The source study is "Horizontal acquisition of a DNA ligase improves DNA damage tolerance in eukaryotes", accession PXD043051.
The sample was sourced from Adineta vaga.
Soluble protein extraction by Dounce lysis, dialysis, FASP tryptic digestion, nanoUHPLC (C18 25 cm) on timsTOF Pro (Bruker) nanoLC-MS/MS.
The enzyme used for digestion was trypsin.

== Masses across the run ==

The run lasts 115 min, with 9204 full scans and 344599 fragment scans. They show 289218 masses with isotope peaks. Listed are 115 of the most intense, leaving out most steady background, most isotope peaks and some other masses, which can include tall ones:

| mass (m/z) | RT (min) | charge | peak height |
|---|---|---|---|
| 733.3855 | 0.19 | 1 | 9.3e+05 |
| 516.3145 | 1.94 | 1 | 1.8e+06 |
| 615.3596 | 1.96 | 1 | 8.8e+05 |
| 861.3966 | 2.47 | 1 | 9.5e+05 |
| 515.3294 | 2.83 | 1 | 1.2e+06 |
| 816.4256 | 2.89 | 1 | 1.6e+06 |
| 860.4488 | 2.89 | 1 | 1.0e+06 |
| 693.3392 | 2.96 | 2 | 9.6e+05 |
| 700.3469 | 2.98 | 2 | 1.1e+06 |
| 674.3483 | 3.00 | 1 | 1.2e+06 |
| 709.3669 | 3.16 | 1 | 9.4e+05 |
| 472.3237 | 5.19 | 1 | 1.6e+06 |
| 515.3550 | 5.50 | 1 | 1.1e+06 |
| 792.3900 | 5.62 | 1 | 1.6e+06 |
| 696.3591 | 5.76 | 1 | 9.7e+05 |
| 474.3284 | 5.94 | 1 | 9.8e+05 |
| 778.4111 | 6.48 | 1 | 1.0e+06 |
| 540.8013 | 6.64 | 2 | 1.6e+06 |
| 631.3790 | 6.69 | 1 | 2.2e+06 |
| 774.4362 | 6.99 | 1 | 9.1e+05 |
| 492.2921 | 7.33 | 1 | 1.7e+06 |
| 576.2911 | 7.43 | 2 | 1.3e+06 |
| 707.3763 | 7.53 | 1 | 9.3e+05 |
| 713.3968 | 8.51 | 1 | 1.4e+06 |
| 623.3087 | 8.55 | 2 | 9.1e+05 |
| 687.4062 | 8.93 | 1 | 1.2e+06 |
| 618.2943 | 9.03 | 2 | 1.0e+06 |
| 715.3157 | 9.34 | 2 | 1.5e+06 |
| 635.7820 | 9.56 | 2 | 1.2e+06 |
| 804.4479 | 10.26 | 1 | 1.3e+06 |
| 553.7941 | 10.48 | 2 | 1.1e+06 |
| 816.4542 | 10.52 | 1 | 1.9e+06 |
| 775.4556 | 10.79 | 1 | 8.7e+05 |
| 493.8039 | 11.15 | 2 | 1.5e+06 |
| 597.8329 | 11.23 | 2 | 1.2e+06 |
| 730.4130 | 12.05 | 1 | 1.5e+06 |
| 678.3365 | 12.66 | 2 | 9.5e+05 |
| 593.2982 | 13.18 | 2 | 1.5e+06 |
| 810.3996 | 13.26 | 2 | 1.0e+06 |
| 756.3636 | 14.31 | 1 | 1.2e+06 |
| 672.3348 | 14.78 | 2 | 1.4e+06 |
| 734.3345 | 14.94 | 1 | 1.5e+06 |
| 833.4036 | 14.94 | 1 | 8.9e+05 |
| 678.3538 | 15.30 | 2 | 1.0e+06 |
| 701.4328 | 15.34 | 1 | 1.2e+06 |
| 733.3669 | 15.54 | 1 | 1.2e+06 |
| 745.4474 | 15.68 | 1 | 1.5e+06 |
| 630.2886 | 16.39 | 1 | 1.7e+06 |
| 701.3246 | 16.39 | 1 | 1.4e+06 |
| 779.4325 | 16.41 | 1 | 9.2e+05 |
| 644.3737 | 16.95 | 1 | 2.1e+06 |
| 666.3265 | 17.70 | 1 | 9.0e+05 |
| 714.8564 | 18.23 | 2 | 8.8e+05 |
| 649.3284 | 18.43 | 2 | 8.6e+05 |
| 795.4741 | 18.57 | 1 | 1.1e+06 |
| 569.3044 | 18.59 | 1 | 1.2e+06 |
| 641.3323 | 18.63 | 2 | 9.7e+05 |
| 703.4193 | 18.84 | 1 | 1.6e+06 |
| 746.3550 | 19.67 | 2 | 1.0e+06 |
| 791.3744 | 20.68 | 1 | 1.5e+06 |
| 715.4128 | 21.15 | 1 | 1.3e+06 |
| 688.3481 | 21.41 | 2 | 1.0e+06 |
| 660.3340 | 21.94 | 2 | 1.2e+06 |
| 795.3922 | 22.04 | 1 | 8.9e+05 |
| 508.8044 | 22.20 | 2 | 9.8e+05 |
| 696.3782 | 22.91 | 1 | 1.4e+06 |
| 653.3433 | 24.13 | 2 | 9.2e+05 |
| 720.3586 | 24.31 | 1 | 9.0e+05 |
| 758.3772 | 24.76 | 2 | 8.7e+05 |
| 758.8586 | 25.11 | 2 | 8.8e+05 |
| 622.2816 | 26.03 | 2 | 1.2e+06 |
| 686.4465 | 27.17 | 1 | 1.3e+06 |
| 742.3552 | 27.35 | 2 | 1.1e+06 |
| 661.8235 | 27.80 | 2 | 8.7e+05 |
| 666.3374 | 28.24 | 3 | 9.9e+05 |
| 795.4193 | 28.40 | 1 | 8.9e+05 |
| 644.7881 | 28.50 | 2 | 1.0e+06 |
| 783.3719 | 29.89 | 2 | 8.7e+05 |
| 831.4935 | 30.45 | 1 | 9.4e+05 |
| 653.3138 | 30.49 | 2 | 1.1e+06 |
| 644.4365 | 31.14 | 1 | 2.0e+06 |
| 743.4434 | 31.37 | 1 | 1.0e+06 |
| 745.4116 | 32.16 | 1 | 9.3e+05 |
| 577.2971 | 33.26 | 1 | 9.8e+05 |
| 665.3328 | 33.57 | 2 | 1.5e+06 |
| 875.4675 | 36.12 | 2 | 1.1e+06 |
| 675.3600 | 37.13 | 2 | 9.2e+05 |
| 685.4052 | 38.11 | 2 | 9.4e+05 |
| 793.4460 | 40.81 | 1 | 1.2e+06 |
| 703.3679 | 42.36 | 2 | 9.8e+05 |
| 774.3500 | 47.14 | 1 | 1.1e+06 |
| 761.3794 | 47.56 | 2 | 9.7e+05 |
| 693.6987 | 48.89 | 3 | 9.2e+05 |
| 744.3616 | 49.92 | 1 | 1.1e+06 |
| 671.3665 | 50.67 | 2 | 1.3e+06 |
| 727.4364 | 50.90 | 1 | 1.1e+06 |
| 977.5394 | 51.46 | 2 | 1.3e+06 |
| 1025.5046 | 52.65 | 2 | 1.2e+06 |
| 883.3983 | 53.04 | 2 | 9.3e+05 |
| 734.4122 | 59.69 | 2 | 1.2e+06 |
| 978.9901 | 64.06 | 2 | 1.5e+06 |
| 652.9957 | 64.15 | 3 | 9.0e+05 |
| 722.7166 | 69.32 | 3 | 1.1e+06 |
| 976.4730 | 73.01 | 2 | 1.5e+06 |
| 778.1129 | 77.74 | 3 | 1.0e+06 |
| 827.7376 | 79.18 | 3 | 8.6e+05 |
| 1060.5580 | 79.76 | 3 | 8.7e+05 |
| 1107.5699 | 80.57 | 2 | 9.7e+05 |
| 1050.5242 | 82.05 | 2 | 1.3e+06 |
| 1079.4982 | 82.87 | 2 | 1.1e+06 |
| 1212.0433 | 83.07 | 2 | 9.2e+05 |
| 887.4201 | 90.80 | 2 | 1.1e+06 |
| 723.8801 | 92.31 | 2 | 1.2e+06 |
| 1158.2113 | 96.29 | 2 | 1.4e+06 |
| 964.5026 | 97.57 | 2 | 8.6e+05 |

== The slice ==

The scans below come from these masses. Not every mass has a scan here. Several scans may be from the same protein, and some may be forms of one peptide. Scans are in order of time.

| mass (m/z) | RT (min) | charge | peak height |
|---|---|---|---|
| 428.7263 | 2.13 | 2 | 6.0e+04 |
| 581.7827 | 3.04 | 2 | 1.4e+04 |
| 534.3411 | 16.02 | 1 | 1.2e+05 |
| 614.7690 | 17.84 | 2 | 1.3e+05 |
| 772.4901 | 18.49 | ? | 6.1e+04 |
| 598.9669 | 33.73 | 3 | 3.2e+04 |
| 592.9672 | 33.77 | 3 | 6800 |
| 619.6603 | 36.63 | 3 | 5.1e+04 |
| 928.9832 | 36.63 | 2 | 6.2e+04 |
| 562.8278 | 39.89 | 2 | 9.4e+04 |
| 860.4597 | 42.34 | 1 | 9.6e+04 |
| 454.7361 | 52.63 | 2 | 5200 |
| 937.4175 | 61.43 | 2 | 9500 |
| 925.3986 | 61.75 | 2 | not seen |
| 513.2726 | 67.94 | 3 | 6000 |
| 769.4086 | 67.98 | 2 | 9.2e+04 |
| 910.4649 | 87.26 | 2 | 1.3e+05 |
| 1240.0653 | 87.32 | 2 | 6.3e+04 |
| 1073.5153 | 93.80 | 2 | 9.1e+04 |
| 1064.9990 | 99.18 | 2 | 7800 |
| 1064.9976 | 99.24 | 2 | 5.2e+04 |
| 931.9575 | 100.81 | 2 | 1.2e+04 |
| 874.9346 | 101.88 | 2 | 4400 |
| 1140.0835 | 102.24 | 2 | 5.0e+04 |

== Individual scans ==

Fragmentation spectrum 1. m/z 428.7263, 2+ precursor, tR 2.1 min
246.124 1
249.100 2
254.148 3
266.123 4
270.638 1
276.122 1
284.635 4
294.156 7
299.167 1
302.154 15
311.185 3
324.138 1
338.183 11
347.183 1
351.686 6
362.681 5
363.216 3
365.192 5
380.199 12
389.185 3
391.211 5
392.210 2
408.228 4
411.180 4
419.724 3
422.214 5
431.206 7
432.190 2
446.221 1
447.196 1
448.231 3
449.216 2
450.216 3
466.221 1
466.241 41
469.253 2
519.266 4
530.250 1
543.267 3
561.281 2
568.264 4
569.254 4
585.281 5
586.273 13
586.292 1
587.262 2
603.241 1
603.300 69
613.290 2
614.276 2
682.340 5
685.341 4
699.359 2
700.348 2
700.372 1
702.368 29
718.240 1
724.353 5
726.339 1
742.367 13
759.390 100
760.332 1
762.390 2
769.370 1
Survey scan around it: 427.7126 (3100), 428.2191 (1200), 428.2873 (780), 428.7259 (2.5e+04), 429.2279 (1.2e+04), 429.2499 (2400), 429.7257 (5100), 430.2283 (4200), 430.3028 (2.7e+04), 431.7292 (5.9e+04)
Peptide call: PGVHQYR
ID confidence: 99%
Peak identities: b3 (254.15) | HQ internal (266.12) | GVH internal (294.16) | y4^2 (302.15) | y2 (338.18) | y5^2 (351.69) | a4 (363.22) | VHQ internal (365.19) | y6^2 (380.20) | b4 (391.21) | parent-H2O^2 (419.72) | GVHQ internal (422.21) | y3-H2O (448.23) | y3-NH3 (449.22) | y3 (466.24) | b5 (519.27) | y4-NH3 (586.27) | y4 (603.30) | b6 (682.34) | y5-NH3 (685.34) | y5 (702.37) | y6-NH3 (742.37) | y6 (759.39)

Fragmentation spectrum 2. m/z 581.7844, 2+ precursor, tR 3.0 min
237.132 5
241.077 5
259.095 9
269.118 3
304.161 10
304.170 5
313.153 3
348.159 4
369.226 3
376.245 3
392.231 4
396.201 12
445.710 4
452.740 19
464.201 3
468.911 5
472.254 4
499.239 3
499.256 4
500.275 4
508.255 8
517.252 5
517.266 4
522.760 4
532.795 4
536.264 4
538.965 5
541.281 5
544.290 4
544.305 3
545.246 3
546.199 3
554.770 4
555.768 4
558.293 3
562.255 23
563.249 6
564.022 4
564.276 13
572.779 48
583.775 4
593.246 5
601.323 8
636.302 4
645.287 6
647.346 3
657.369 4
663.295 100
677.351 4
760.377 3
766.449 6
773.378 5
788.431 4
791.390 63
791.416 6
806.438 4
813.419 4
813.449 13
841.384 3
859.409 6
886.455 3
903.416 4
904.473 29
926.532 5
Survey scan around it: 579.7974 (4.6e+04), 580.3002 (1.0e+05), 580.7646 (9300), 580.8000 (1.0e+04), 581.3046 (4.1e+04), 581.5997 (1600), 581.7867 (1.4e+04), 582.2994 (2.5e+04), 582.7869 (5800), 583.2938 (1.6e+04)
Peptide call: EEIKTEEER
ID confidence: 99%
Peak identities: b2-H2O (241.08) | b2 (259.10) | y2 (304.16) | y6^2 (396.20) | y7^2 (452.74) | b4 (500.28) | y8-H2O^2 (508.26) | y8^2 (517.27) | y4 (562.26) | parent-H2O^2 (572.78) | b5 (601.32) | y5-H2O (645.29) | y5 (663.30) | y6-H2O (773.38) | y6 (791.39) | b7-H2O (841.38) | b7 (859.41) | y7-H2O (886.46) | y7 (904.47)

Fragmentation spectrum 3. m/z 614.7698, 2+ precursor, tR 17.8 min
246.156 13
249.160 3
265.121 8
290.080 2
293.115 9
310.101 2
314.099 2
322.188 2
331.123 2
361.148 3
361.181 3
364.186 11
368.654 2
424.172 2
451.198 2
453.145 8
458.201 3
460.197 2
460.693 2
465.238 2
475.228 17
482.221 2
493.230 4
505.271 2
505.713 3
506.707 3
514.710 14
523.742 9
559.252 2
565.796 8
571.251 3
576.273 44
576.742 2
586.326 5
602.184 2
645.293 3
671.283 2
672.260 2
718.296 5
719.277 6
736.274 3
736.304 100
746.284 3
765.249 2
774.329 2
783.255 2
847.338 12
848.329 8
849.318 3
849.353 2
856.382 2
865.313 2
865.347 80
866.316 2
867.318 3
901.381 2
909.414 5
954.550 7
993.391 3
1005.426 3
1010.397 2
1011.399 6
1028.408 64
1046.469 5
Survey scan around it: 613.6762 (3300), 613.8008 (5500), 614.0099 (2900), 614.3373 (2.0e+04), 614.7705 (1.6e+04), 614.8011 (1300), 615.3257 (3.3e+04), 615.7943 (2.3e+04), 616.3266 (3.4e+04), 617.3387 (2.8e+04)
Peptide call: SLYEC[Carbamidomethyl]TNDAR
ID confidence: 99%
Peak identities: y2 (246.16) | EC[Carbamidomethyl] internal (290.08) | YE internal (293.12) | TND internal (331.12) | y3 (361.18) | b3 (364.19) | y6^2 (368.65) | y7-H2O^2 (424.17) | YEC[Carbamidomethyl] internal (453.15) | y4-NH3 (458.20) | y4 (475.23) | b4 (493.23) | y8^2 (514.71) | y5-NH3 (559.25) | y9^2 (571.25) | y5 (576.27) | y6-H2O (718.30) | y6-NH3 (719.28) | y6 (736.30) | y7-H2O (847.34) | y7 (865.35) | y8-H2O (1010.40) | y8 (1028.41)

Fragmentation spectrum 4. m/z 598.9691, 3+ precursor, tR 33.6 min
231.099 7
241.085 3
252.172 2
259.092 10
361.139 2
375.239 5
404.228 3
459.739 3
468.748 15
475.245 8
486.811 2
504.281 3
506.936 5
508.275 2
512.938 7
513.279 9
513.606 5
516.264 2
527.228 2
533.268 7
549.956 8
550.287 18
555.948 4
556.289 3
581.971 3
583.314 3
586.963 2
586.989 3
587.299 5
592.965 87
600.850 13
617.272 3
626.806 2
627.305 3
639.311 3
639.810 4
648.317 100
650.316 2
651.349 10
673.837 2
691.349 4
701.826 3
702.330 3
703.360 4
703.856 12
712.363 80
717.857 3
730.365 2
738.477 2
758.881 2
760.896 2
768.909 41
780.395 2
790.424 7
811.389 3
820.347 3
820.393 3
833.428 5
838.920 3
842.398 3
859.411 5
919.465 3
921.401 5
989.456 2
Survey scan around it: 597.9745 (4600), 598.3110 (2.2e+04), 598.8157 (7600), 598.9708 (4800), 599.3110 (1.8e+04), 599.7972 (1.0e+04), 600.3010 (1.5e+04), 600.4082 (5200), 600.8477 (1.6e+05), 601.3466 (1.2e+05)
Against scan 2, the neutral mass is about 632.33 Da heavier. Shared peaks include scan 2's b2 and b7. Moved by the same mass, divided by the ion's charge: that scan's y6^2 to 712.36 (y11^2 here), y7^2 to 768.91 (y12^2 here), y8^2 to 833.43 (y13^2 here).
Peptide call: EEIKTEEERFEISR
ID confidence: 99%
Peak identities: a2 (231.10) | b2-H2O (241.09) | b2 (259.09) | y3 (375.24) | y6^2 (404.23) | y7-H2O^2 (459.74) | y7^2 (468.75) | y11^3 (475.25) | y4 (504.28) | y12^3 (512.94) | y8^2 (533.27) | b5-H2O (583.31) | parent-H2O^3 (592.97) | y10-H2O^2 (639.31) | y10-NH3^2 (639.81) | y10^2 (648.32) | y5 (651.35) | b11-H2O^2 (701.83) | b11-NH3^2 (702.33) | y11-H2O^2 (703.36) | y11-NH3^2 (703.86) | y11^2 (712.36) | b6 (730.37) | y12^2 (768.91) | y6-NH3 (790.42) | y13^2 (833.43) | b7 (859.41) | y7-NH3 (919.47)

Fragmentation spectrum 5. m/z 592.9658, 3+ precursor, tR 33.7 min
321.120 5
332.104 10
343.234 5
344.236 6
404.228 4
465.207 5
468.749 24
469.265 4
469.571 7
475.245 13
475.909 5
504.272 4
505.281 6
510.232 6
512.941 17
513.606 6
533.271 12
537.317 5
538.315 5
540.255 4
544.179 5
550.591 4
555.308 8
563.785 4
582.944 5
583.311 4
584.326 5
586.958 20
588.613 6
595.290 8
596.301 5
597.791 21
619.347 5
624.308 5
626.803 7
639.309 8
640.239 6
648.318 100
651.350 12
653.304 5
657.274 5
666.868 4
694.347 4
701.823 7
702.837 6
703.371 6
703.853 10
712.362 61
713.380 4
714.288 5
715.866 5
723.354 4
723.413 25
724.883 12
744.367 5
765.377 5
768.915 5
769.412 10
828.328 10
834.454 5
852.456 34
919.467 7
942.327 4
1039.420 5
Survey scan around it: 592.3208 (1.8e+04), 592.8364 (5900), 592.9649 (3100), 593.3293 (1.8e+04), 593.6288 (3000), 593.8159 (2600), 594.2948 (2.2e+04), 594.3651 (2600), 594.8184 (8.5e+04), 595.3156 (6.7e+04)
Against scan 4, the neutral mass is about 18.01 Da lighter. Recurring here: scan 4's y5, y6^2, y7^2, y8^2, y10^2, y11^3, y12^2 and y12^3. Moved by the same mass: that scan's b6 to 712.36.
Peptide call: [Glu->pyro-Glu]-EEIKTEEERFEISR
ID confidence: 70%
Peak identities: IKT internal (343.23) | y6^2 (404.23) | y7^2 (468.75) | y11^3 (475.25) | y4 (504.27) | y12^3 (512.94) | y8^2 (533.27) | b5 (583.31) | parent-H2O^3 (586.96) | y9^2 (597.79) | y10-H2O^2 (639.31) | y10^2 (648.32) | y5 (651.35) | b6-H2O (694.35) | b11^2 (701.82) | y11-H2O^2 (703.37) | y11-NH3^2 (703.85) | b6 (712.36) | y12^2 (768.92) | y7-NH3 (919.47)

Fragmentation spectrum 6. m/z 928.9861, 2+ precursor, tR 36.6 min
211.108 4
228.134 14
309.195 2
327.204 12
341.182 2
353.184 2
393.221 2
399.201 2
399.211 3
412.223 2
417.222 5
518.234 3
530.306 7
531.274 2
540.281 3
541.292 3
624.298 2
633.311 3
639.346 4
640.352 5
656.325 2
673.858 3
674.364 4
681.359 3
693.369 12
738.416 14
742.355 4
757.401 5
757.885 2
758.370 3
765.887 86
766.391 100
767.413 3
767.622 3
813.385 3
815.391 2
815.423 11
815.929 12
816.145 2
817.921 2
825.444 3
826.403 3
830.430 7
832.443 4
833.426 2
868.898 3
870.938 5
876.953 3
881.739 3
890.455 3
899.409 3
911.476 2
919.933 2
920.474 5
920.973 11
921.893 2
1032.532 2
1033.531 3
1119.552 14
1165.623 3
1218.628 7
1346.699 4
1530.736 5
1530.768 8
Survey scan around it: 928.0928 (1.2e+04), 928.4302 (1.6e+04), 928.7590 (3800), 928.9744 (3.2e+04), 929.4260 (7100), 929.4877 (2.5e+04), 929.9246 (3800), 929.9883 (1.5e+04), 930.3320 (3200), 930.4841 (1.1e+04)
Peptide call: VQVPSGAISTTHYVQNR
ID confidence: 90%
Peak identities: b2-NH3 (211.11) | b2 (228.13) | b3-H2O (309.20) | b3 (327.20) | VPSG internal (341.18) | y3-H2O (399.21) | QVPS internal (412.22) | y3 (417.22) | b7 (639.35) | y14^2 (765.89) | y14^2 M+1 (766.39) | y15^2 (815.42) | y15^2 M+1 (815.93) | b16-NH3^2 (833.43) | y16-NH3^2 (870.94) | parent-NH3^2 (920.47) | parent-NH3^2 M+1 (920.97) | y10 (1218.63) | y12 (1346.70) | y14 (1530.77)

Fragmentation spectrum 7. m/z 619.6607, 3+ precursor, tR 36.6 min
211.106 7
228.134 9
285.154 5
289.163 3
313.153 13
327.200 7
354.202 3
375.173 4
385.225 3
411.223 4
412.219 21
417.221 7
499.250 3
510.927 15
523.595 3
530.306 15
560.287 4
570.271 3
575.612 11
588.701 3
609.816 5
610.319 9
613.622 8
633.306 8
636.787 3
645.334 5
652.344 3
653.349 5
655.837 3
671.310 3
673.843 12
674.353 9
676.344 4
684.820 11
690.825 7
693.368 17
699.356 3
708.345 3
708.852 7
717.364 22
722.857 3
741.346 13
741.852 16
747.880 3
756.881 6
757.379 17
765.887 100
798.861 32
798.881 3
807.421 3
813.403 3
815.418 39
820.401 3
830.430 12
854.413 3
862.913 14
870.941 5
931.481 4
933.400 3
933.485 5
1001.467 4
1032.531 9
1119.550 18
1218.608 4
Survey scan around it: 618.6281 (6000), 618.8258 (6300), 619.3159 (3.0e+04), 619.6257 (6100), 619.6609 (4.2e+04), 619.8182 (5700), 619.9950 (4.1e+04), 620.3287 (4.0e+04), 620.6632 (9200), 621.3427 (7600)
Same neutral mass as scan 6, at another charge and at about the same time. Shared peaks include that scan's b2, b3, y3, y10, y14^2 and y15^2.
Peptide call: VQVPSGAISTTHYVQNR
ID confidence: 98%
Peak identities: b2-NH3 (211.11) | b2 (228.13) | y2 (289.16) | PSGA internal (313.15) | b3 (327.20) | QVPS internal (412.22) | y3 (417.22) | y14^3 (510.93) | y10^2 (609.82) | y11^2 (645.33) | y12^2 (673.84) | y13-NH3^2 (708.85) | y13^2 (717.36) | y14-H2O^2 (756.88) | y14-NH3^2 (757.38) | y14^2 (765.89) | y15^2 (815.42) | y16-NH3^2 (870.94) | y10 (1218.61)

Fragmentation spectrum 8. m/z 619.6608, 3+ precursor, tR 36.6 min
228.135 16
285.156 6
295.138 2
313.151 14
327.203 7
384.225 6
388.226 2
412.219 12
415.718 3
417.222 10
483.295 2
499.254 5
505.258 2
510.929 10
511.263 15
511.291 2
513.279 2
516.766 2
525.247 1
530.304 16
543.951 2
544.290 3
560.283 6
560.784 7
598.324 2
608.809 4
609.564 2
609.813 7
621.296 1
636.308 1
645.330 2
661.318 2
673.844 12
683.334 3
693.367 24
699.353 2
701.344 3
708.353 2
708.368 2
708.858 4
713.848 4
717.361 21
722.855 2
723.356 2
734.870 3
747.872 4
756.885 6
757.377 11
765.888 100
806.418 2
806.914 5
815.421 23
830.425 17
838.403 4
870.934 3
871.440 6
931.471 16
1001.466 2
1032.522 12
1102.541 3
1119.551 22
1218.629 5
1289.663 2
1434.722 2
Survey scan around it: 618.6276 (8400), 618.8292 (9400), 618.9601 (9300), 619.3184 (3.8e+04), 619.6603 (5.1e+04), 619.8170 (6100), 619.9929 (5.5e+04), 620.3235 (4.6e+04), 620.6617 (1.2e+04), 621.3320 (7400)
Same precursor as scan 7 and at about the same time. Shared peaks include scan 7's y10, y10^2, y11^2, y12^2, y13^2, y14^2, y14^3 and y15^2.
Peptide call: VQVPSGAISTTHYVQNR
ID confidence: 90%
Peak identities: b2 (228.14) | PSGA internal (313.15) | b3 (327.20) | QVPS internal (412.22) | y3 (417.22) | a5 (483.30) | y14^3 (510.93) | y14^3 M+1 (511.26) | b5 (511.29) | y15^3 (543.95) | y15^3 M+1 (544.29) | y10^2 (609.81) | y11^2 (645.33) | y12^2 (673.84) | y13-H2O^2 (708.35) | y13^2 (717.36) | y14-H2O^2 (756.89) | y14-NH3^2 (757.38) | y14^2 (765.89) | y15-H2O^2 (806.42) | y15-NH3^2 (806.91) | y15^2 (815.42) | y16-NH3^2 (870.93) | y16-NH3^2 M+1 (871.44) | y10 (1218.63) | y11 (1289.66)

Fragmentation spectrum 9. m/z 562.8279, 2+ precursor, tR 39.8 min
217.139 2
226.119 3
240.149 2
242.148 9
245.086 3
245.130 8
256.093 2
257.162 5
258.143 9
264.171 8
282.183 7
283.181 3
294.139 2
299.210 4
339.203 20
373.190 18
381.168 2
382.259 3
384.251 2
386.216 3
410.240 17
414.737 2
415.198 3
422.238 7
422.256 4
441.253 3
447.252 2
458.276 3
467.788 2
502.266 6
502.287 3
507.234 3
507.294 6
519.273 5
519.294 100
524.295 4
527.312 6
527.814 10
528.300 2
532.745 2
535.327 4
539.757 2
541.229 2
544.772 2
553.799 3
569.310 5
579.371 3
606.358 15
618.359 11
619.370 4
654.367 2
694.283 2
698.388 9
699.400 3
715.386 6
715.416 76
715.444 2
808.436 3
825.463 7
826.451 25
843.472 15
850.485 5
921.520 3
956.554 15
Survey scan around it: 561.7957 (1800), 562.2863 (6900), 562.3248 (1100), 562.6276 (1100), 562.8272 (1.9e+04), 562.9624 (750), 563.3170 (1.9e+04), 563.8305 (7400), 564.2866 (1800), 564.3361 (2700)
Peptide call: APLQPVPFQK
ID confidence: 99%
Peak identities: QP internal (226.12) | LQ internal (242.15) | PF internal (245.13) | y2-H2O (257.16) | y2-NH3 (258.14) | b3-H2O (264.17) | b3 (282.18) | PLQ internal (339.20) | PFQ internal (373.19) | b4 (410.24) | y3 (422.24) | PVPF internal (441.25) | y4-NH3 (502.27) | b5 (507.29) | y4 (519.29) | y9^2 (527.31) | PLQPV internal (535.33) | PVPFQ internal (569.31) | b6 (606.36) | y5 (618.36) | y6-NH3 (698.39) | y6 (715.42) | y7-NH3 (826.45) | y7 (843.47) | b8 (850.49) | y8 (956.55)

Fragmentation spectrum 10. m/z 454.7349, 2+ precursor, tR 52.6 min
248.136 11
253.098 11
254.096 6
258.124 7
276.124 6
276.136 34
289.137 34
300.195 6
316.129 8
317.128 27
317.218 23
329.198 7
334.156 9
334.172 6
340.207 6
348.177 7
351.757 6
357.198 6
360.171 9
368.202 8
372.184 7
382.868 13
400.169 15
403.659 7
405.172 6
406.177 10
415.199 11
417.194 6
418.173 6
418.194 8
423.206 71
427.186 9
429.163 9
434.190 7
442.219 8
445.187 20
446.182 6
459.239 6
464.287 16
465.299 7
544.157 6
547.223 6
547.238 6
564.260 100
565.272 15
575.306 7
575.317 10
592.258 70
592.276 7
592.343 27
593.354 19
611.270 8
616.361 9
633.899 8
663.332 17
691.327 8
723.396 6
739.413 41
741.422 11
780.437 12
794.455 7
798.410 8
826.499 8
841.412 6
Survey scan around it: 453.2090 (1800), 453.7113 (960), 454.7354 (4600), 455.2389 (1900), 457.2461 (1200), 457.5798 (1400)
Peptide call: not identified

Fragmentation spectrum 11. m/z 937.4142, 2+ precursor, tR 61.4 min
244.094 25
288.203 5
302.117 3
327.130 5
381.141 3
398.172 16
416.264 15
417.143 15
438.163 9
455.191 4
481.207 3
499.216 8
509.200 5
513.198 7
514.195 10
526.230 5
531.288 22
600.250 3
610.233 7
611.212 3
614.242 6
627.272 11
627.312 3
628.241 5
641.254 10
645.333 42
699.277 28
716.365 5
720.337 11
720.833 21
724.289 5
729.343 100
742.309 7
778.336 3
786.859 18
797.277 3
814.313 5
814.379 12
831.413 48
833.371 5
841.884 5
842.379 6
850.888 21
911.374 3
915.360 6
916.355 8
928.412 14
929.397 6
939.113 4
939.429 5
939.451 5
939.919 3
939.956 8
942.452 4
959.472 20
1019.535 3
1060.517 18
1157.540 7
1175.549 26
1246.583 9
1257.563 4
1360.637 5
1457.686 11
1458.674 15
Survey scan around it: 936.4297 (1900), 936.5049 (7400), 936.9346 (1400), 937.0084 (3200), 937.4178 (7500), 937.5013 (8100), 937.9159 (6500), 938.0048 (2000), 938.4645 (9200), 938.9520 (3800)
Peptide call: [Acetyl]-MQDPNADTQWNDQLR
ID confidence: 99%
Peak identities: QD internal (244.09) | y2 (288.20) | b2 (302.12) | DPN internal (327.13) | y3 (416.26) | b3 (417.14) | QDPN internal (455.19) | PNADT internal (499.22) | b4 (514.20) | y4 (531.29) | a5 (600.25) | b5-H2O (610.23) | b5-NH3 (611.21) | PNADTQ internal (627.27) | y5-H2O (627.31) | b5 (628.24) | y5 (645.33) | b6 (699.28) | y12-H2O^2 (720.34) | y12-NH3^2 (720.83) | y12^2 (729.34) | y13-NH3^2 (778.34) | y13^2 (786.86) | b7-NH3 (797.28) | b7 (814.31) | y6-NH3 (814.38) | y6 (831.41) | y14-H2O^2 (841.88) | y14-NH3^2 (842.38) | y14^2 (850.89) | b8 (915.36) | parent-H2O^2 (928.41) | y7-NH3 (942.45) | y7 (959.47) | y8 (1060.52) | y9-H2O (1157.54) | y9 (1175.55) | y10 (1246.58) | y11 (1360.64) | y12 (1457.69)

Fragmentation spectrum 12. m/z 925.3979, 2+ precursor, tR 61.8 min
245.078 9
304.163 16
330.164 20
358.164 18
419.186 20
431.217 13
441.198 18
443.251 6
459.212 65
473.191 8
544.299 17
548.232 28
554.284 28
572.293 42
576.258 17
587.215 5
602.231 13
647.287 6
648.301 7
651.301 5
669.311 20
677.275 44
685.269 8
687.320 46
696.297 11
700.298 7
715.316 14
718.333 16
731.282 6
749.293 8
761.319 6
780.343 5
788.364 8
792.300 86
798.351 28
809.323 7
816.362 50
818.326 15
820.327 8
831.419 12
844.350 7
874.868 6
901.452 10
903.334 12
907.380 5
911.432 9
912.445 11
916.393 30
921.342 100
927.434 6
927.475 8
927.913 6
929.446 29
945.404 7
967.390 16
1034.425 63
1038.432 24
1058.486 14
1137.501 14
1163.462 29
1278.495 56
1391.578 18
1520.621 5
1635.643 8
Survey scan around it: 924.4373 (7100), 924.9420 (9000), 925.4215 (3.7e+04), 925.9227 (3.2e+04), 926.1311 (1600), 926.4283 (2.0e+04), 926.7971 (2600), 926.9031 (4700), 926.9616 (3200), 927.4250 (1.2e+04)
Peptide call: TLDELDELEDEEDER
ID confidence: 99%
Peak identities: DE internal (245.08) | y2 (304.16) | b3 (330.16) | y3 (419.19) | b4-H2O (441.20) | b4 (459.21) | DELD internal (473.19) | a5 (544.30) | y4 (548.23) | b5-H2O (554.28) | b5 (572.29) | b6-H2O (669.31) | y5 (677.28) | b6 (687.32) | y11^2 (696.30) | a7 (788.36) | y6 (792.30) | b7-H2O (798.35) | y13-H2O^2 (809.32) | b7 (816.36) | y13^2 (818.33) | y14^2 (874.87) | a8 (901.45) | y7-H2O (903.33) | b8-H2O (911.43) | parent-H2O^2 (916.39) | y7 (921.34) | b8 (929.45) | y8 (1034.43) | b9 (1058.49) | y9 (1163.46) | y10 (1278.50) | y11 (1391.58) | y12 (1520.62) | y13 (1635.64)

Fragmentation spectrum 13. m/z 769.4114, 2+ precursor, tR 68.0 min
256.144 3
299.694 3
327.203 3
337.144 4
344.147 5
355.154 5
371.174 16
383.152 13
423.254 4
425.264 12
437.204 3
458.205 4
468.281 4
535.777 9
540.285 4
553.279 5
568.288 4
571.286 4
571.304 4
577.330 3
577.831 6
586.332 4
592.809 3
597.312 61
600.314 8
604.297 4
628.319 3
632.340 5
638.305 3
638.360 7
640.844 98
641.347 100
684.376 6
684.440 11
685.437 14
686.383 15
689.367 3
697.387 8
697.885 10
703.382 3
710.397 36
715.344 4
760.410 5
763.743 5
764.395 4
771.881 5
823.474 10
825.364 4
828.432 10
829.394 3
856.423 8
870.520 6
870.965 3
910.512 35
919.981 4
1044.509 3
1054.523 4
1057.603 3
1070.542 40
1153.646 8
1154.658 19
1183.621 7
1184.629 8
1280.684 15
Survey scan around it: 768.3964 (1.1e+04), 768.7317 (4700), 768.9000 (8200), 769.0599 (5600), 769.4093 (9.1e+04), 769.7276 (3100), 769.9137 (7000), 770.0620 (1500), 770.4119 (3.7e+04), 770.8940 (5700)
Peptide call: SGLPIC[Carbamidomethyl]SLIGDHLR
ID confidence: 99%
Peak identities: PIC[Carbamidomethyl] internal (371.17) | y3 (425.26) | PIC[Carbamidomethyl]S internal (458.21) | b5 (468.28) | y9^2 (535.78) | y4 (540.29) | y5 (597.31) | b6 (628.32) | y11-NH3^2 (632.34) | y11^2 (640.84) | y11^2 M+1 (641.35) | PIC[Carbamidomethyl]SLI internal (684.38) | y12^2 (697.39) | y12^2 M+1 (697.89) | y6 (710.40) | b7 (715.34) | parent-H2O^2 (760.41) | y7 (823.47) | b8 (828.43) | y8 (910.51) | y9 (1070.54) | y10 (1183.62) | y10 M+1 (1184.63) | y11 (1280.68)
Another precursor seems to contribute: MGGHPWWPSLIVR (2+), giving b4 (383.15) | y6 (684.44) | y7 (870.52) | y9 (1153.65)

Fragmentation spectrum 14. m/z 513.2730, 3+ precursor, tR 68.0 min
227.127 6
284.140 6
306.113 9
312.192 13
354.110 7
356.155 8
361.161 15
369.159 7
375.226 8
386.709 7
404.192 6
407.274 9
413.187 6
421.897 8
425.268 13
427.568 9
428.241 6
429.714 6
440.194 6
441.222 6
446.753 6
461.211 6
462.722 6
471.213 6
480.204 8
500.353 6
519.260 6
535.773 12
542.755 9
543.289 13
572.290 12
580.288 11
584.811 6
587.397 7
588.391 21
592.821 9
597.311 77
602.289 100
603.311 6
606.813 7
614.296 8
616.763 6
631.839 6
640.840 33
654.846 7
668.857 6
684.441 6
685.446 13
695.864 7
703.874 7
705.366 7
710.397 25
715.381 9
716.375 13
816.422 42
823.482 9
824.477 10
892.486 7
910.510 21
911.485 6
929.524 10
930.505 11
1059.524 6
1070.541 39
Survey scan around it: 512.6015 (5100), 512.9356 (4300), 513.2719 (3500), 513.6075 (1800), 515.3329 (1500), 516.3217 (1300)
The same neutral mass as scan 13, at another charge and at about the same time. Recurring here: scan 13's y3, y5, y6, y7, y8, y9, y9^2 and y11^2.
Peptide call: SGLPIC[Carbamidomethyl]SLIGDHLR
ID confidence: 90%
Peak identities: y3 (425.27) | y8-H2O^2 (446.75) | y9^2 (535.77) | y5-NH3 (580.29) | y5 (597.31) | y11-H2O^2 (631.84) | y11^2 (640.84) | y6 (710.40) | y7 (823.48) | y8 (910.51) | y9 (1070.54)

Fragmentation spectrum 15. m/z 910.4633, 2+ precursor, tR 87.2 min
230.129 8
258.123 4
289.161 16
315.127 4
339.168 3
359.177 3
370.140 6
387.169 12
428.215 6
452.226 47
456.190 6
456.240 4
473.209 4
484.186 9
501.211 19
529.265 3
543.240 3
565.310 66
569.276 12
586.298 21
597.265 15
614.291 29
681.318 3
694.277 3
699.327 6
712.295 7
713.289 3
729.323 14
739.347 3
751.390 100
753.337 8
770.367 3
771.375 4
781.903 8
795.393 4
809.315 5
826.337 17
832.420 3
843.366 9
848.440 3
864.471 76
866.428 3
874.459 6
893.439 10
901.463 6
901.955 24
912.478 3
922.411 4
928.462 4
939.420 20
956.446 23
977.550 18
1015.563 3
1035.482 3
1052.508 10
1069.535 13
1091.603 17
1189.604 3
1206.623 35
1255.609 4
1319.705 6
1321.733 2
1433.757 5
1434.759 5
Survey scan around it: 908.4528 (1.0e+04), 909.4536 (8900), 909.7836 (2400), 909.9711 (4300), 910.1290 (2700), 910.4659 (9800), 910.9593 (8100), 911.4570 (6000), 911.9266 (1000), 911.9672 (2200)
Peptide call: WAENIDNIIWLYNR
ID confidence: 99%
Peak identities: a2 (230.13) | b2 (258.12) | y2 (289.16) | a3 (359.18) | b3 (387.17) | AENI internal (428.22) | y3 (452.23) | b4-NH3 (484.19) | b4 (501.21) | y4 (565.31) | a5 (586.30) | b5-NH3 (597.27) | b5 (614.29) | b6-NH3 (712.30) | b6 (729.32) | y5 (751.39) | y12^2 (781.90) | b7-NH3 (826.34) | b7 (843.37) | y6 (864.47) | parent-H2O^2 (901.46) | parent-NH3^2 (901.96) | b8-NH3 (939.42) | b8 (956.45) | y7 (977.55) | b9-NH3 (1052.51) | b9 (1069.54) | y8 (1091.60) | y9-NH3 (1189.60) | y9 (1206.62) | b10 (1255.61) | y10 (1319.71) | y11 (1433.76) | y11 M+1 (1434.76)

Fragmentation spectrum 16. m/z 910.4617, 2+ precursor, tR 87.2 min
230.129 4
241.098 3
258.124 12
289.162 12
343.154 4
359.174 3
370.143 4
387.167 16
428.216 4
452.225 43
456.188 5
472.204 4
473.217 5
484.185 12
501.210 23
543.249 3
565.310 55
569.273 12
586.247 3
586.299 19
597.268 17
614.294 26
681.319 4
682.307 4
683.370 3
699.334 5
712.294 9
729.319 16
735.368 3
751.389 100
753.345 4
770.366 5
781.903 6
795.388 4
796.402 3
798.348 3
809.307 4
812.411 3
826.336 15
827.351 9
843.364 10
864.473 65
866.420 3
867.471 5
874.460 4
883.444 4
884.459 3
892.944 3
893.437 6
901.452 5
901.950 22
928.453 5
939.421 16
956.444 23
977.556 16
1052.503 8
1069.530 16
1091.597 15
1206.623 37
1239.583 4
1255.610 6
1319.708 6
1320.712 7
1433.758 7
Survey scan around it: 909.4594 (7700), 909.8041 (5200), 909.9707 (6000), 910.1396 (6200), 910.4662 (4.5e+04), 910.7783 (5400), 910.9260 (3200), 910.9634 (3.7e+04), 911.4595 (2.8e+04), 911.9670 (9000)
The same precursor as scan 15 and at about the same time. Shared peaks include scan 15's y5, y6, y7, y8, y9, y10, y11 and y12^2.
Peptide call: WAENIDNIIWLYNR
ID confidence: 99%
Peak identities: a2 (230.13) | b2 (258.12) | y2 (289.16) | a3 (359.17) | b3 (387.17) | AENI internal (428.22) | y3 (452.23) | ENID internal (472.20) | a4 (473.22) | b4-NH3 (484.19) | b4 (501.21) | y4 (565.31) | a5 (586.30) | b5-NH3 (597.27) | b5 (614.29) | b6-NH3 (712.29) | b6 (729.32) | y5 (751.39) | y12^2 (781.90) | b7-NH3 (826.34) | b7 (843.36) | y6 (864.47) | parent-H2O^2 (901.45) | parent-NH3^2 (901.95) | a8 (928.45) | b8-NH3 (939.42) | b8 (956.44) | y7 (977.56) | b9-NH3 (1052.50) | b9 (1069.53) | y8 (1091.60) | y9 (1206.62) | b10 (1255.61) | y10 (1319.71) | y10 M+1 (1320.71) | y11 (1433.76)

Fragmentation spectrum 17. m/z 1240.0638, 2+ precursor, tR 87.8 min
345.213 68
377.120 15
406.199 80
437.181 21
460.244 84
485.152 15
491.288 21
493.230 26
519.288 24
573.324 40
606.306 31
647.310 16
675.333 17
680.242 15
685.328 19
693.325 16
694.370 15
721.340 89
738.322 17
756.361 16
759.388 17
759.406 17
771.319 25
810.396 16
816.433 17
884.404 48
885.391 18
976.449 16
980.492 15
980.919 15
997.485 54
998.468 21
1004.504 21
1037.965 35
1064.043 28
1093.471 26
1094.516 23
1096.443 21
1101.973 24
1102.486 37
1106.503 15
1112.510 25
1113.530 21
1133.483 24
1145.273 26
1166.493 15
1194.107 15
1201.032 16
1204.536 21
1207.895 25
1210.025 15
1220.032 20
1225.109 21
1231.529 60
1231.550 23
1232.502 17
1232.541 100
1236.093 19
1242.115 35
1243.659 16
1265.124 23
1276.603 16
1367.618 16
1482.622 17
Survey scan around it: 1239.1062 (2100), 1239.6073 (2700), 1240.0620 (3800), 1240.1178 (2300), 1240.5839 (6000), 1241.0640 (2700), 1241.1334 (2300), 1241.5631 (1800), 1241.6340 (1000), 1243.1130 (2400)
Peptide call: LYEISDYLNYDNC[Carbamidomethyl]GWIDPTK
ID confidence: 99%
Peak identities: y3 (345.21) | b3 (406.20) | y4 (460.24) | a4 (491.29) | YEIS internal (493.23) | b4 (519.29) | y5 (573.32) | b5 (606.31) | b6 (721.34) | y6 (759.41) | y7 (816.43) | b7 (884.40) | y8 (976.45) | y16^2 (980.92) | b8 (997.49) | y18-NH3^2 (1093.47) | b9-NH3 (1094.52) | y18^2 (1101.97) | parent-NH3^2 (1231.55) | y12 (1482.62)

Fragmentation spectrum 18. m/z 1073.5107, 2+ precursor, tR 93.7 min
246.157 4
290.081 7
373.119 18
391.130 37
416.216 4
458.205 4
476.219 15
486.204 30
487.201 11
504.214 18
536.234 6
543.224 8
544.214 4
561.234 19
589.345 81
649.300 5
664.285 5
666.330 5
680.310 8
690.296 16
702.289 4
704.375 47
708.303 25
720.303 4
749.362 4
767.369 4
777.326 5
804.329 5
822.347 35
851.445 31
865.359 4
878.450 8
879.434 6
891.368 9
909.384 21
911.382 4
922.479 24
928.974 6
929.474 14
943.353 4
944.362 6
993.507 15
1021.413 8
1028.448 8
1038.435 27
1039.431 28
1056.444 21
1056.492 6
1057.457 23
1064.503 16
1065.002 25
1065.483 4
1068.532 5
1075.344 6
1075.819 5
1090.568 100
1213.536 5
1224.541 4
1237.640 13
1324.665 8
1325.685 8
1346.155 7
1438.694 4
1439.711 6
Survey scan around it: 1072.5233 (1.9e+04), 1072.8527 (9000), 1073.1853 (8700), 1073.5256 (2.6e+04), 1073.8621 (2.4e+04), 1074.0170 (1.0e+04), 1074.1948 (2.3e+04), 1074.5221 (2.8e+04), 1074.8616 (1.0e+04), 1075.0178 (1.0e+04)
Peptide call: C[Carbamidomethyl]ETIGFNSFPAAFDPFVAR
ID confidence: 99%
Peak identities: y2 (246.16) | b2 (290.08) | b3-H2O (373.12) | b3 (391.13) | a4 (476.22) | b4-H2O (486.20) | b4 (504.21) | b5-H2O (543.22) | b5 (561.23) | y5 (589.35) | a6 (680.31) | b6-H2O (690.30) | y6 (704.38) | b6 (708.30) | b7-H2O (804.33) | b7 (822.35) | y7 (851.45) | y16^2 (878.45) | b8-H2O (891.37) | b8 (909.38) | y8 (922.48) | y17^2 (928.97) | y9 (993.51) | a9 (1028.45) | b9-H2O (1038.44) | b9-NH3 (1039.43) | b9 (1056.44) | parent-H2O^2 (1064.50) | parent-NH3^2 (1065.00) | y10 (1090.57) | b11 (1224.54) | y11 (1237.64) | y12 (1324.67)

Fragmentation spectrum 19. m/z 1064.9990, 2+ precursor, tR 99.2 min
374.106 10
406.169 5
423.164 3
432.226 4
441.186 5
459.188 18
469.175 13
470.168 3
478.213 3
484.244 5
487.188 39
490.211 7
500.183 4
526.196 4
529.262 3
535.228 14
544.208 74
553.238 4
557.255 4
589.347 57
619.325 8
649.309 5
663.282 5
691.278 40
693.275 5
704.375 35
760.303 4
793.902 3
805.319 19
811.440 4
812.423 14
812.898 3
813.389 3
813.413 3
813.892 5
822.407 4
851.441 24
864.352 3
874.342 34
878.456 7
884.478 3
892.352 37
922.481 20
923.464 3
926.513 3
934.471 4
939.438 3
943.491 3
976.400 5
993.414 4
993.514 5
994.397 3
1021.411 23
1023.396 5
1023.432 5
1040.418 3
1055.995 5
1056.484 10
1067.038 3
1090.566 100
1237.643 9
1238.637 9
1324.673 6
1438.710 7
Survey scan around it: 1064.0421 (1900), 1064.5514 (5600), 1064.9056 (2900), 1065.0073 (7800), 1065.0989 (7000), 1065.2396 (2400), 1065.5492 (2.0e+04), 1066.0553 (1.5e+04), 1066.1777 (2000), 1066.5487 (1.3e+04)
Against scan 18, the neutral mass is about 17.02 Da lighter. The peaks in common include scan 18's y6, y7, y8, y9, y10, y11, y12 and y16^2. Shifted by that mass: that scan's b3 to 374.11, b4 to 487.19, b5 to 544.21, b6 to 691.28, b7 to 805.32.
Peptide call: C[Pyro-carbamidomethyl]ETIGFNSFPAAFDPFVAR
ID confidence: 70%
Peak identities: b3 (374.11) | IGFN internal (432.23) | b4-H2O (469.18) | b4 (487.19) | b5-H2O (526.20) | b5 (544.21) | y5 (589.35) | y11^2 (619.33) | a6 (663.28) | b6 (691.28) | y6 (704.38) | b7 (805.32) | y15-H2O^2 (812.90) | y15-NH3^2 (813.39) | y15-NH3^2 M+1 (813.89) | y7 (851.44) | a8 (864.35) | b8-H2O (874.34) | y16^2 (878.46) | b8 (892.35) | y8 (922.48) | y9 (993.51) | b9-H2O (1021.41) | parent-H2O^2 (1056.00) | parent-NH3^2 (1056.48) | y10 (1090.57) | y11 (1237.64) | y11 M+1 (1238.64) | y12 (1324.67) | y13 (1438.71)

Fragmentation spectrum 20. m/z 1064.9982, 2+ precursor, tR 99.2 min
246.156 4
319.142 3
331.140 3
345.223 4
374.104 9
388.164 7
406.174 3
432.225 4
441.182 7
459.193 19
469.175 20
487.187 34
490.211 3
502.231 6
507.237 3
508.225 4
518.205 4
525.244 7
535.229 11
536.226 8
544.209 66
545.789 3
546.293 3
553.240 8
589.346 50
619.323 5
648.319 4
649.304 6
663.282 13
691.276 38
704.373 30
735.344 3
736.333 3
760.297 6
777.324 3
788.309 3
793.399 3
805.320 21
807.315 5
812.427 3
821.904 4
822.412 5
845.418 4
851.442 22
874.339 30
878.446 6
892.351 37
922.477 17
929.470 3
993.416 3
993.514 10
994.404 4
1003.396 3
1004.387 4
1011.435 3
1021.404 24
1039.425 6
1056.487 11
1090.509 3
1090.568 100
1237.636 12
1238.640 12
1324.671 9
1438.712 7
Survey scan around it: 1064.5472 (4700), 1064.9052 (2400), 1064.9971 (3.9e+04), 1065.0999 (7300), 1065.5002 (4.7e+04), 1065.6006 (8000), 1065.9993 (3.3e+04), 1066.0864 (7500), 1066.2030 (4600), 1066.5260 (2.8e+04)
Compared with scan 18, the neutral mass is about 17.03 Da lighter. The peaks in common include that scan's y6, y7, y8, y9, y10, y11, y12 and y16^2. Moved by the same mass: that scan's b3 to 374.10, b4 to 487.19, b5 to 544.21, b6 to 691.28, b7 to 805.32.
Peptide call: C[Pyro-carbamidomethyl]ETIGFNSFPAAFDPFVAR
ID confidence: 70%
Peak identities: y2 (246.16) | GFN internal (319.14) | y3 (345.22) | b3 (374.10) | GFNS internal (406.17) | IGFN internal (432.23) | a4 (459.19) | b4-H2O (469.18) | b4 (487.19) | PAAFD internal (502.23) | b5 (544.21) | y10^2 (545.79) | y10^2 M+1 (546.29) | y5 (589.35) | y11^2 (619.32) | a6 (663.28) | b6 (691.28) | y6 (704.37) | a7 (777.32) | y14^2 (793.40) | b7 (805.32) | y15^2 (821.90) | y15^2 M+1 (822.41) | y7 (851.44) | b8-H2O (874.34) | y16^2 (878.45) | b8 (892.35) | y8 (922.48) | y9 (993.51) | b9-H2O (1021.40) | b9 (1039.43) | parent-NH3^2 (1056.49) | y10 (1090.57) | y11 (1237.64) | y11 M+1 (1238.64) | y12 (1324.67) | y13 (1438.71)

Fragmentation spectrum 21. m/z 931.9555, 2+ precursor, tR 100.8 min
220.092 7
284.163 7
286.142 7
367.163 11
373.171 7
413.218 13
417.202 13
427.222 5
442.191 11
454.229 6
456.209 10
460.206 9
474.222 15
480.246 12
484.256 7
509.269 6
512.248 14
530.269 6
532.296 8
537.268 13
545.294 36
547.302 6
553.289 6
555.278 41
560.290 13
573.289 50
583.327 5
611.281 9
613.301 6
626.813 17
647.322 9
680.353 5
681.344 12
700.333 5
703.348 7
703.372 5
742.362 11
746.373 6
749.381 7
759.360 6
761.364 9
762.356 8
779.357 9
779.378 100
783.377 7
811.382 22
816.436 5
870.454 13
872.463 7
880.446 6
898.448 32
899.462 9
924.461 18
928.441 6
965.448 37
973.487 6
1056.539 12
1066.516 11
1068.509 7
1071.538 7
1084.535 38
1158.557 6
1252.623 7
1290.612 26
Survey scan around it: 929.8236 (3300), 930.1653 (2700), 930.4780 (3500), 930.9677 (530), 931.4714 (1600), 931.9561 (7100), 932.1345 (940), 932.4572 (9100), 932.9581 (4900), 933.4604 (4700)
Peptide call: TSLDGVPDLWPAMLFSN
ID confidence: 99%
Peak identities: y2 (220.09) | b3-H2O (284.16) | LDG internal (286.14) | y3 (367.16) | SLDG internal (373.17) | b4 (417.20) | b5-H2O (456.21) | b5 (474.22) | y4 (480.25) | PDLW internal (512.25) | a6 (545.29) | b6-H2O (555.28) | PAMLF internal (560.29) | b6 (573.29) | y5 (611.28) | PAMLFS internal (647.32) | y7-H2O (761.36) | y7-NH3 (762.36) | y7 (779.38) | a9 (870.45) | b9-H2O (880.45) | b9 (898.45) | y8 (965.45) | a10 (1056.54) | b10-H2O (1066.52) | b10 (1084.54) | b12 (1252.62) | y11 (1290.61)

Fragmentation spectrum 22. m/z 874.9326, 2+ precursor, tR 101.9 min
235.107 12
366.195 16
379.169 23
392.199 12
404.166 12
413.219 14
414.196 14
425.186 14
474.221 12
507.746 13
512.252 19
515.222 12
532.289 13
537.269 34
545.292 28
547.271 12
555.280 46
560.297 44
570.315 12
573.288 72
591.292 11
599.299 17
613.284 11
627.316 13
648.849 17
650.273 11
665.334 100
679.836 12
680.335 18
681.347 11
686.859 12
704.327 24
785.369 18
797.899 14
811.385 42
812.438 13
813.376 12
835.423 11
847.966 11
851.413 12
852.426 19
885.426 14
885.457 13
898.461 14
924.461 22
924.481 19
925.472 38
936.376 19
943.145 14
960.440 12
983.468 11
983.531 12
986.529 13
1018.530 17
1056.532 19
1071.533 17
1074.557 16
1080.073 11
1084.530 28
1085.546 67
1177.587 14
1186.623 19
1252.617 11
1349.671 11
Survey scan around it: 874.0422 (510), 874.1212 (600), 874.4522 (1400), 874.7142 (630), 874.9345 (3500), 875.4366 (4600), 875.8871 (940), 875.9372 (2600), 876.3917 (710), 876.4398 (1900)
Compared with scan 21, this peptide measures about 114.05 Da lighter. The peaks in common include scan 21's b5, b6, b9, b10 and b12. Moved by the same mass: scan 21's y7 to 665.33 (y6 here), y8 to 851.41 (y7 here).
Peptide call: TSLDGVPDLWPAMLFS
ID confidence: 90%
Peak identities: y2-H2O (235.11) | MLF internal (392.20) | b5 (474.22) | PDLW internal (512.25) | a6 (545.29) | b6-H2O (555.28) | b6 (573.29) | y6 (665.33) | b8 (785.37) | y7 (851.41) | b9 (898.46) | a10 (1056.53) | b10 (1084.53) | b12 (1252.62)

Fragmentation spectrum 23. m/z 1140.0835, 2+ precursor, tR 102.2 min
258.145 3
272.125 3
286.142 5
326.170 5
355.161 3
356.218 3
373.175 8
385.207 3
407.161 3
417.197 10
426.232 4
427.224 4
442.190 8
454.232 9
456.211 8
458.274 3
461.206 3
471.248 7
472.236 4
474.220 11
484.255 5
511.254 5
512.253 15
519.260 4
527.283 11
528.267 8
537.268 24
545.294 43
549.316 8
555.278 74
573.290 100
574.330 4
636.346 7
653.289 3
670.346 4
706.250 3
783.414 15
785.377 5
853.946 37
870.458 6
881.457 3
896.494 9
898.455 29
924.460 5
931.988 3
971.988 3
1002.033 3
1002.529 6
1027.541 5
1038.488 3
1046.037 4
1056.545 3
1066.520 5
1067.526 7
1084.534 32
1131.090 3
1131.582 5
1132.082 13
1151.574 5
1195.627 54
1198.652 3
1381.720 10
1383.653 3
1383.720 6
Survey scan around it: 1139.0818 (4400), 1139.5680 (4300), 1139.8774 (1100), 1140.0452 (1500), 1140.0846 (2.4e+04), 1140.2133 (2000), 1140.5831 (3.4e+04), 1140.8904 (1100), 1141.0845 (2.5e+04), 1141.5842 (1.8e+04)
Compared with scan 21, this peptide measures about 416.26 Da heavier. Shared peaks include scan 21's b4, b5, b6, b9 and b10. Shifted by that mass: scan 21's y2 to 636.35 (y5 here), y3 to 783.41 (y6 here), y4 to 896.49 (y7 here), y5 to 1027.54 (y8 here), y7 to 1195.63 (y10 here).
Peptide call: TSLDGVPDLWPAMLFSNIFR
ID confidence: 99%
Peak identities: DGV internal (272.13) | LDG internal (286.14) | PDL internal (326.17) | SLDG internal (373.18) | LDGV internal (385.21) | b4 (417.20) | b5-H2O (456.21) | b5 (474.22) | PDLW internal (512.25) | a6 (545.29) | y4 (549.32) | b6-H2O (555.28) | b6 (573.29) | y5 (636.35) | b7 (670.35) | y6 (783.41) | b8 (785.38) | y14^2 (853.95) | a9 (870.46) | y7 (896.49) | b9 (898.46) | y16^2 (931.99) | y8 (1027.54) | y18^2 (1046.04) | a10 (1056.55) | b10-H2O (1066.52) | b10-H2O M+1 (1067.53) | b10 (1084.53) | parent-H2O^2 (1131.09) | parent-NH3^2 (1131.58) | parent-NH3^2 M+1 (1132.08) | y10 (1195.63) | y11 (1381.72) | b13 (1383.65)

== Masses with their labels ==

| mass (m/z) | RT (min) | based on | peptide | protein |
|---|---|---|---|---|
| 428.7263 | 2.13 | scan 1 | PGVHQYR | a variant or close relative of Uncharacterized protein (A0A816CDI1) |
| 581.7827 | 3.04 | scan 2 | EEIKTEEER | Phosducin domain-containing protein (A0A815D988) |
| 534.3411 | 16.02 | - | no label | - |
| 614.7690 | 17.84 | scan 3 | SLYEC[Carbamidomethyl]TNDAR | Uncharacterized protein (A0A816CDI1) |
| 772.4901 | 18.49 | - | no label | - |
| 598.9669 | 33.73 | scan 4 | EEIKTEEERFEISR | Phosducin domain-containing protein (A0A815D988) |
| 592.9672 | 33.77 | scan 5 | [Glu->pyro-Glu]-EEIKTEEERFEISR (uncertain) | Phosducin domain-containing protein (A0A815D988), if the peptide is right |
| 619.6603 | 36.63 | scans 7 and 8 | VQVPSGAISTTHYVQNR | Uncharacterized protein (A0A816CDI1) |
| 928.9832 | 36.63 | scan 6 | VQVPSGAISTTHYVQNR | Uncharacterized protein (A0A816CDI1) |
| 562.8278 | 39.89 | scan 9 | APLQPVPFQK | Uncharacterized protein (A0A816CDI1) |
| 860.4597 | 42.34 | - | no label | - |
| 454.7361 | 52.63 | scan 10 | no label | - |
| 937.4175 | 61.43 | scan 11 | [Acetyl]-MQDPNADTQWNDQLR | Phosducin domain-containing protein (A0A815D988) |
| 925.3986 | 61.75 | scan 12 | TLDELDELEDEEDER | Phosducin domain-containing protein (A0A815D988) |
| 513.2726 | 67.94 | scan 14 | SGLPIC[Carbamidomethyl]SLIGDHLR | Phosducin domain-containing protein (A0A815D988) |
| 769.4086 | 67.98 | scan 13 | SGLPIC[Carbamidomethyl]SLIGDHLR | Phosducin domain-containing protein (A0A815D988) |
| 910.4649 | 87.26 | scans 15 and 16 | WAENIDNIIWLYNR | Uncharacterized protein (A0A816CDI1) |
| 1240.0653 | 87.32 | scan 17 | LYEISDYLNYDNC[Carbamidomethyl]GWIDPTK | a variant or close relative of Uncharacterized protein (A0A816CDI1) |
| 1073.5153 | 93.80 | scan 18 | C[Carbamidomethyl]ETIGFNSFPAAFDPFVAR | a variant or close relative of Uncharacterized protein (A0A816CDI1) |
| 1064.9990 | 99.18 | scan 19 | C[Pyro-carbamidomethyl]ETIGFNSFPAAFDPFVAR (uncertain) | a variant or close relative of Uncharacterized protein (A0A816CDI1), if the peptide is right |
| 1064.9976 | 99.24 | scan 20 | C[Pyro-carbamidomethyl]ETIGFNSFPAAFDPFVAR (uncertain) | a variant or close relative of Uncharacterized protein (A0A816CDI1), if the peptide is right |
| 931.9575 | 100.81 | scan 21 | TSLDGVPDLWPAMLFSN | Uncharacterized protein (A0A816CDI1) |
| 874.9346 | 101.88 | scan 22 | TSLDGVPDLWPAMLFS | Uncharacterized protein (A0A816CDI1) |
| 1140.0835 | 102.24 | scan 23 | TSLDGVPDLWPAMLFSNIFR | Uncharacterized protein (A0A816CDI1) |

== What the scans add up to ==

- Scans 1, 3, 6, 7, 8, 9, 15, 16, 17, 18, 21, 22 and 23: 10 peptides of Uncharacterized protein (EDS130_LOCUS35121, A0A816CDI1, Adineta ricciae) or of its close relatives. Scans 19 and 20 may belong here too.
- Scans 2, 4, 11, 12, 13 and 14: 5 peptides of Phosducin domain-containing protein (EDS130_LOCUS30308, A0A815D988, Adineta ricciae). These scans cover residues 1-15, 24-37, 45-59 and 112-125 of its 235 residues. Scan 5 may belong here too.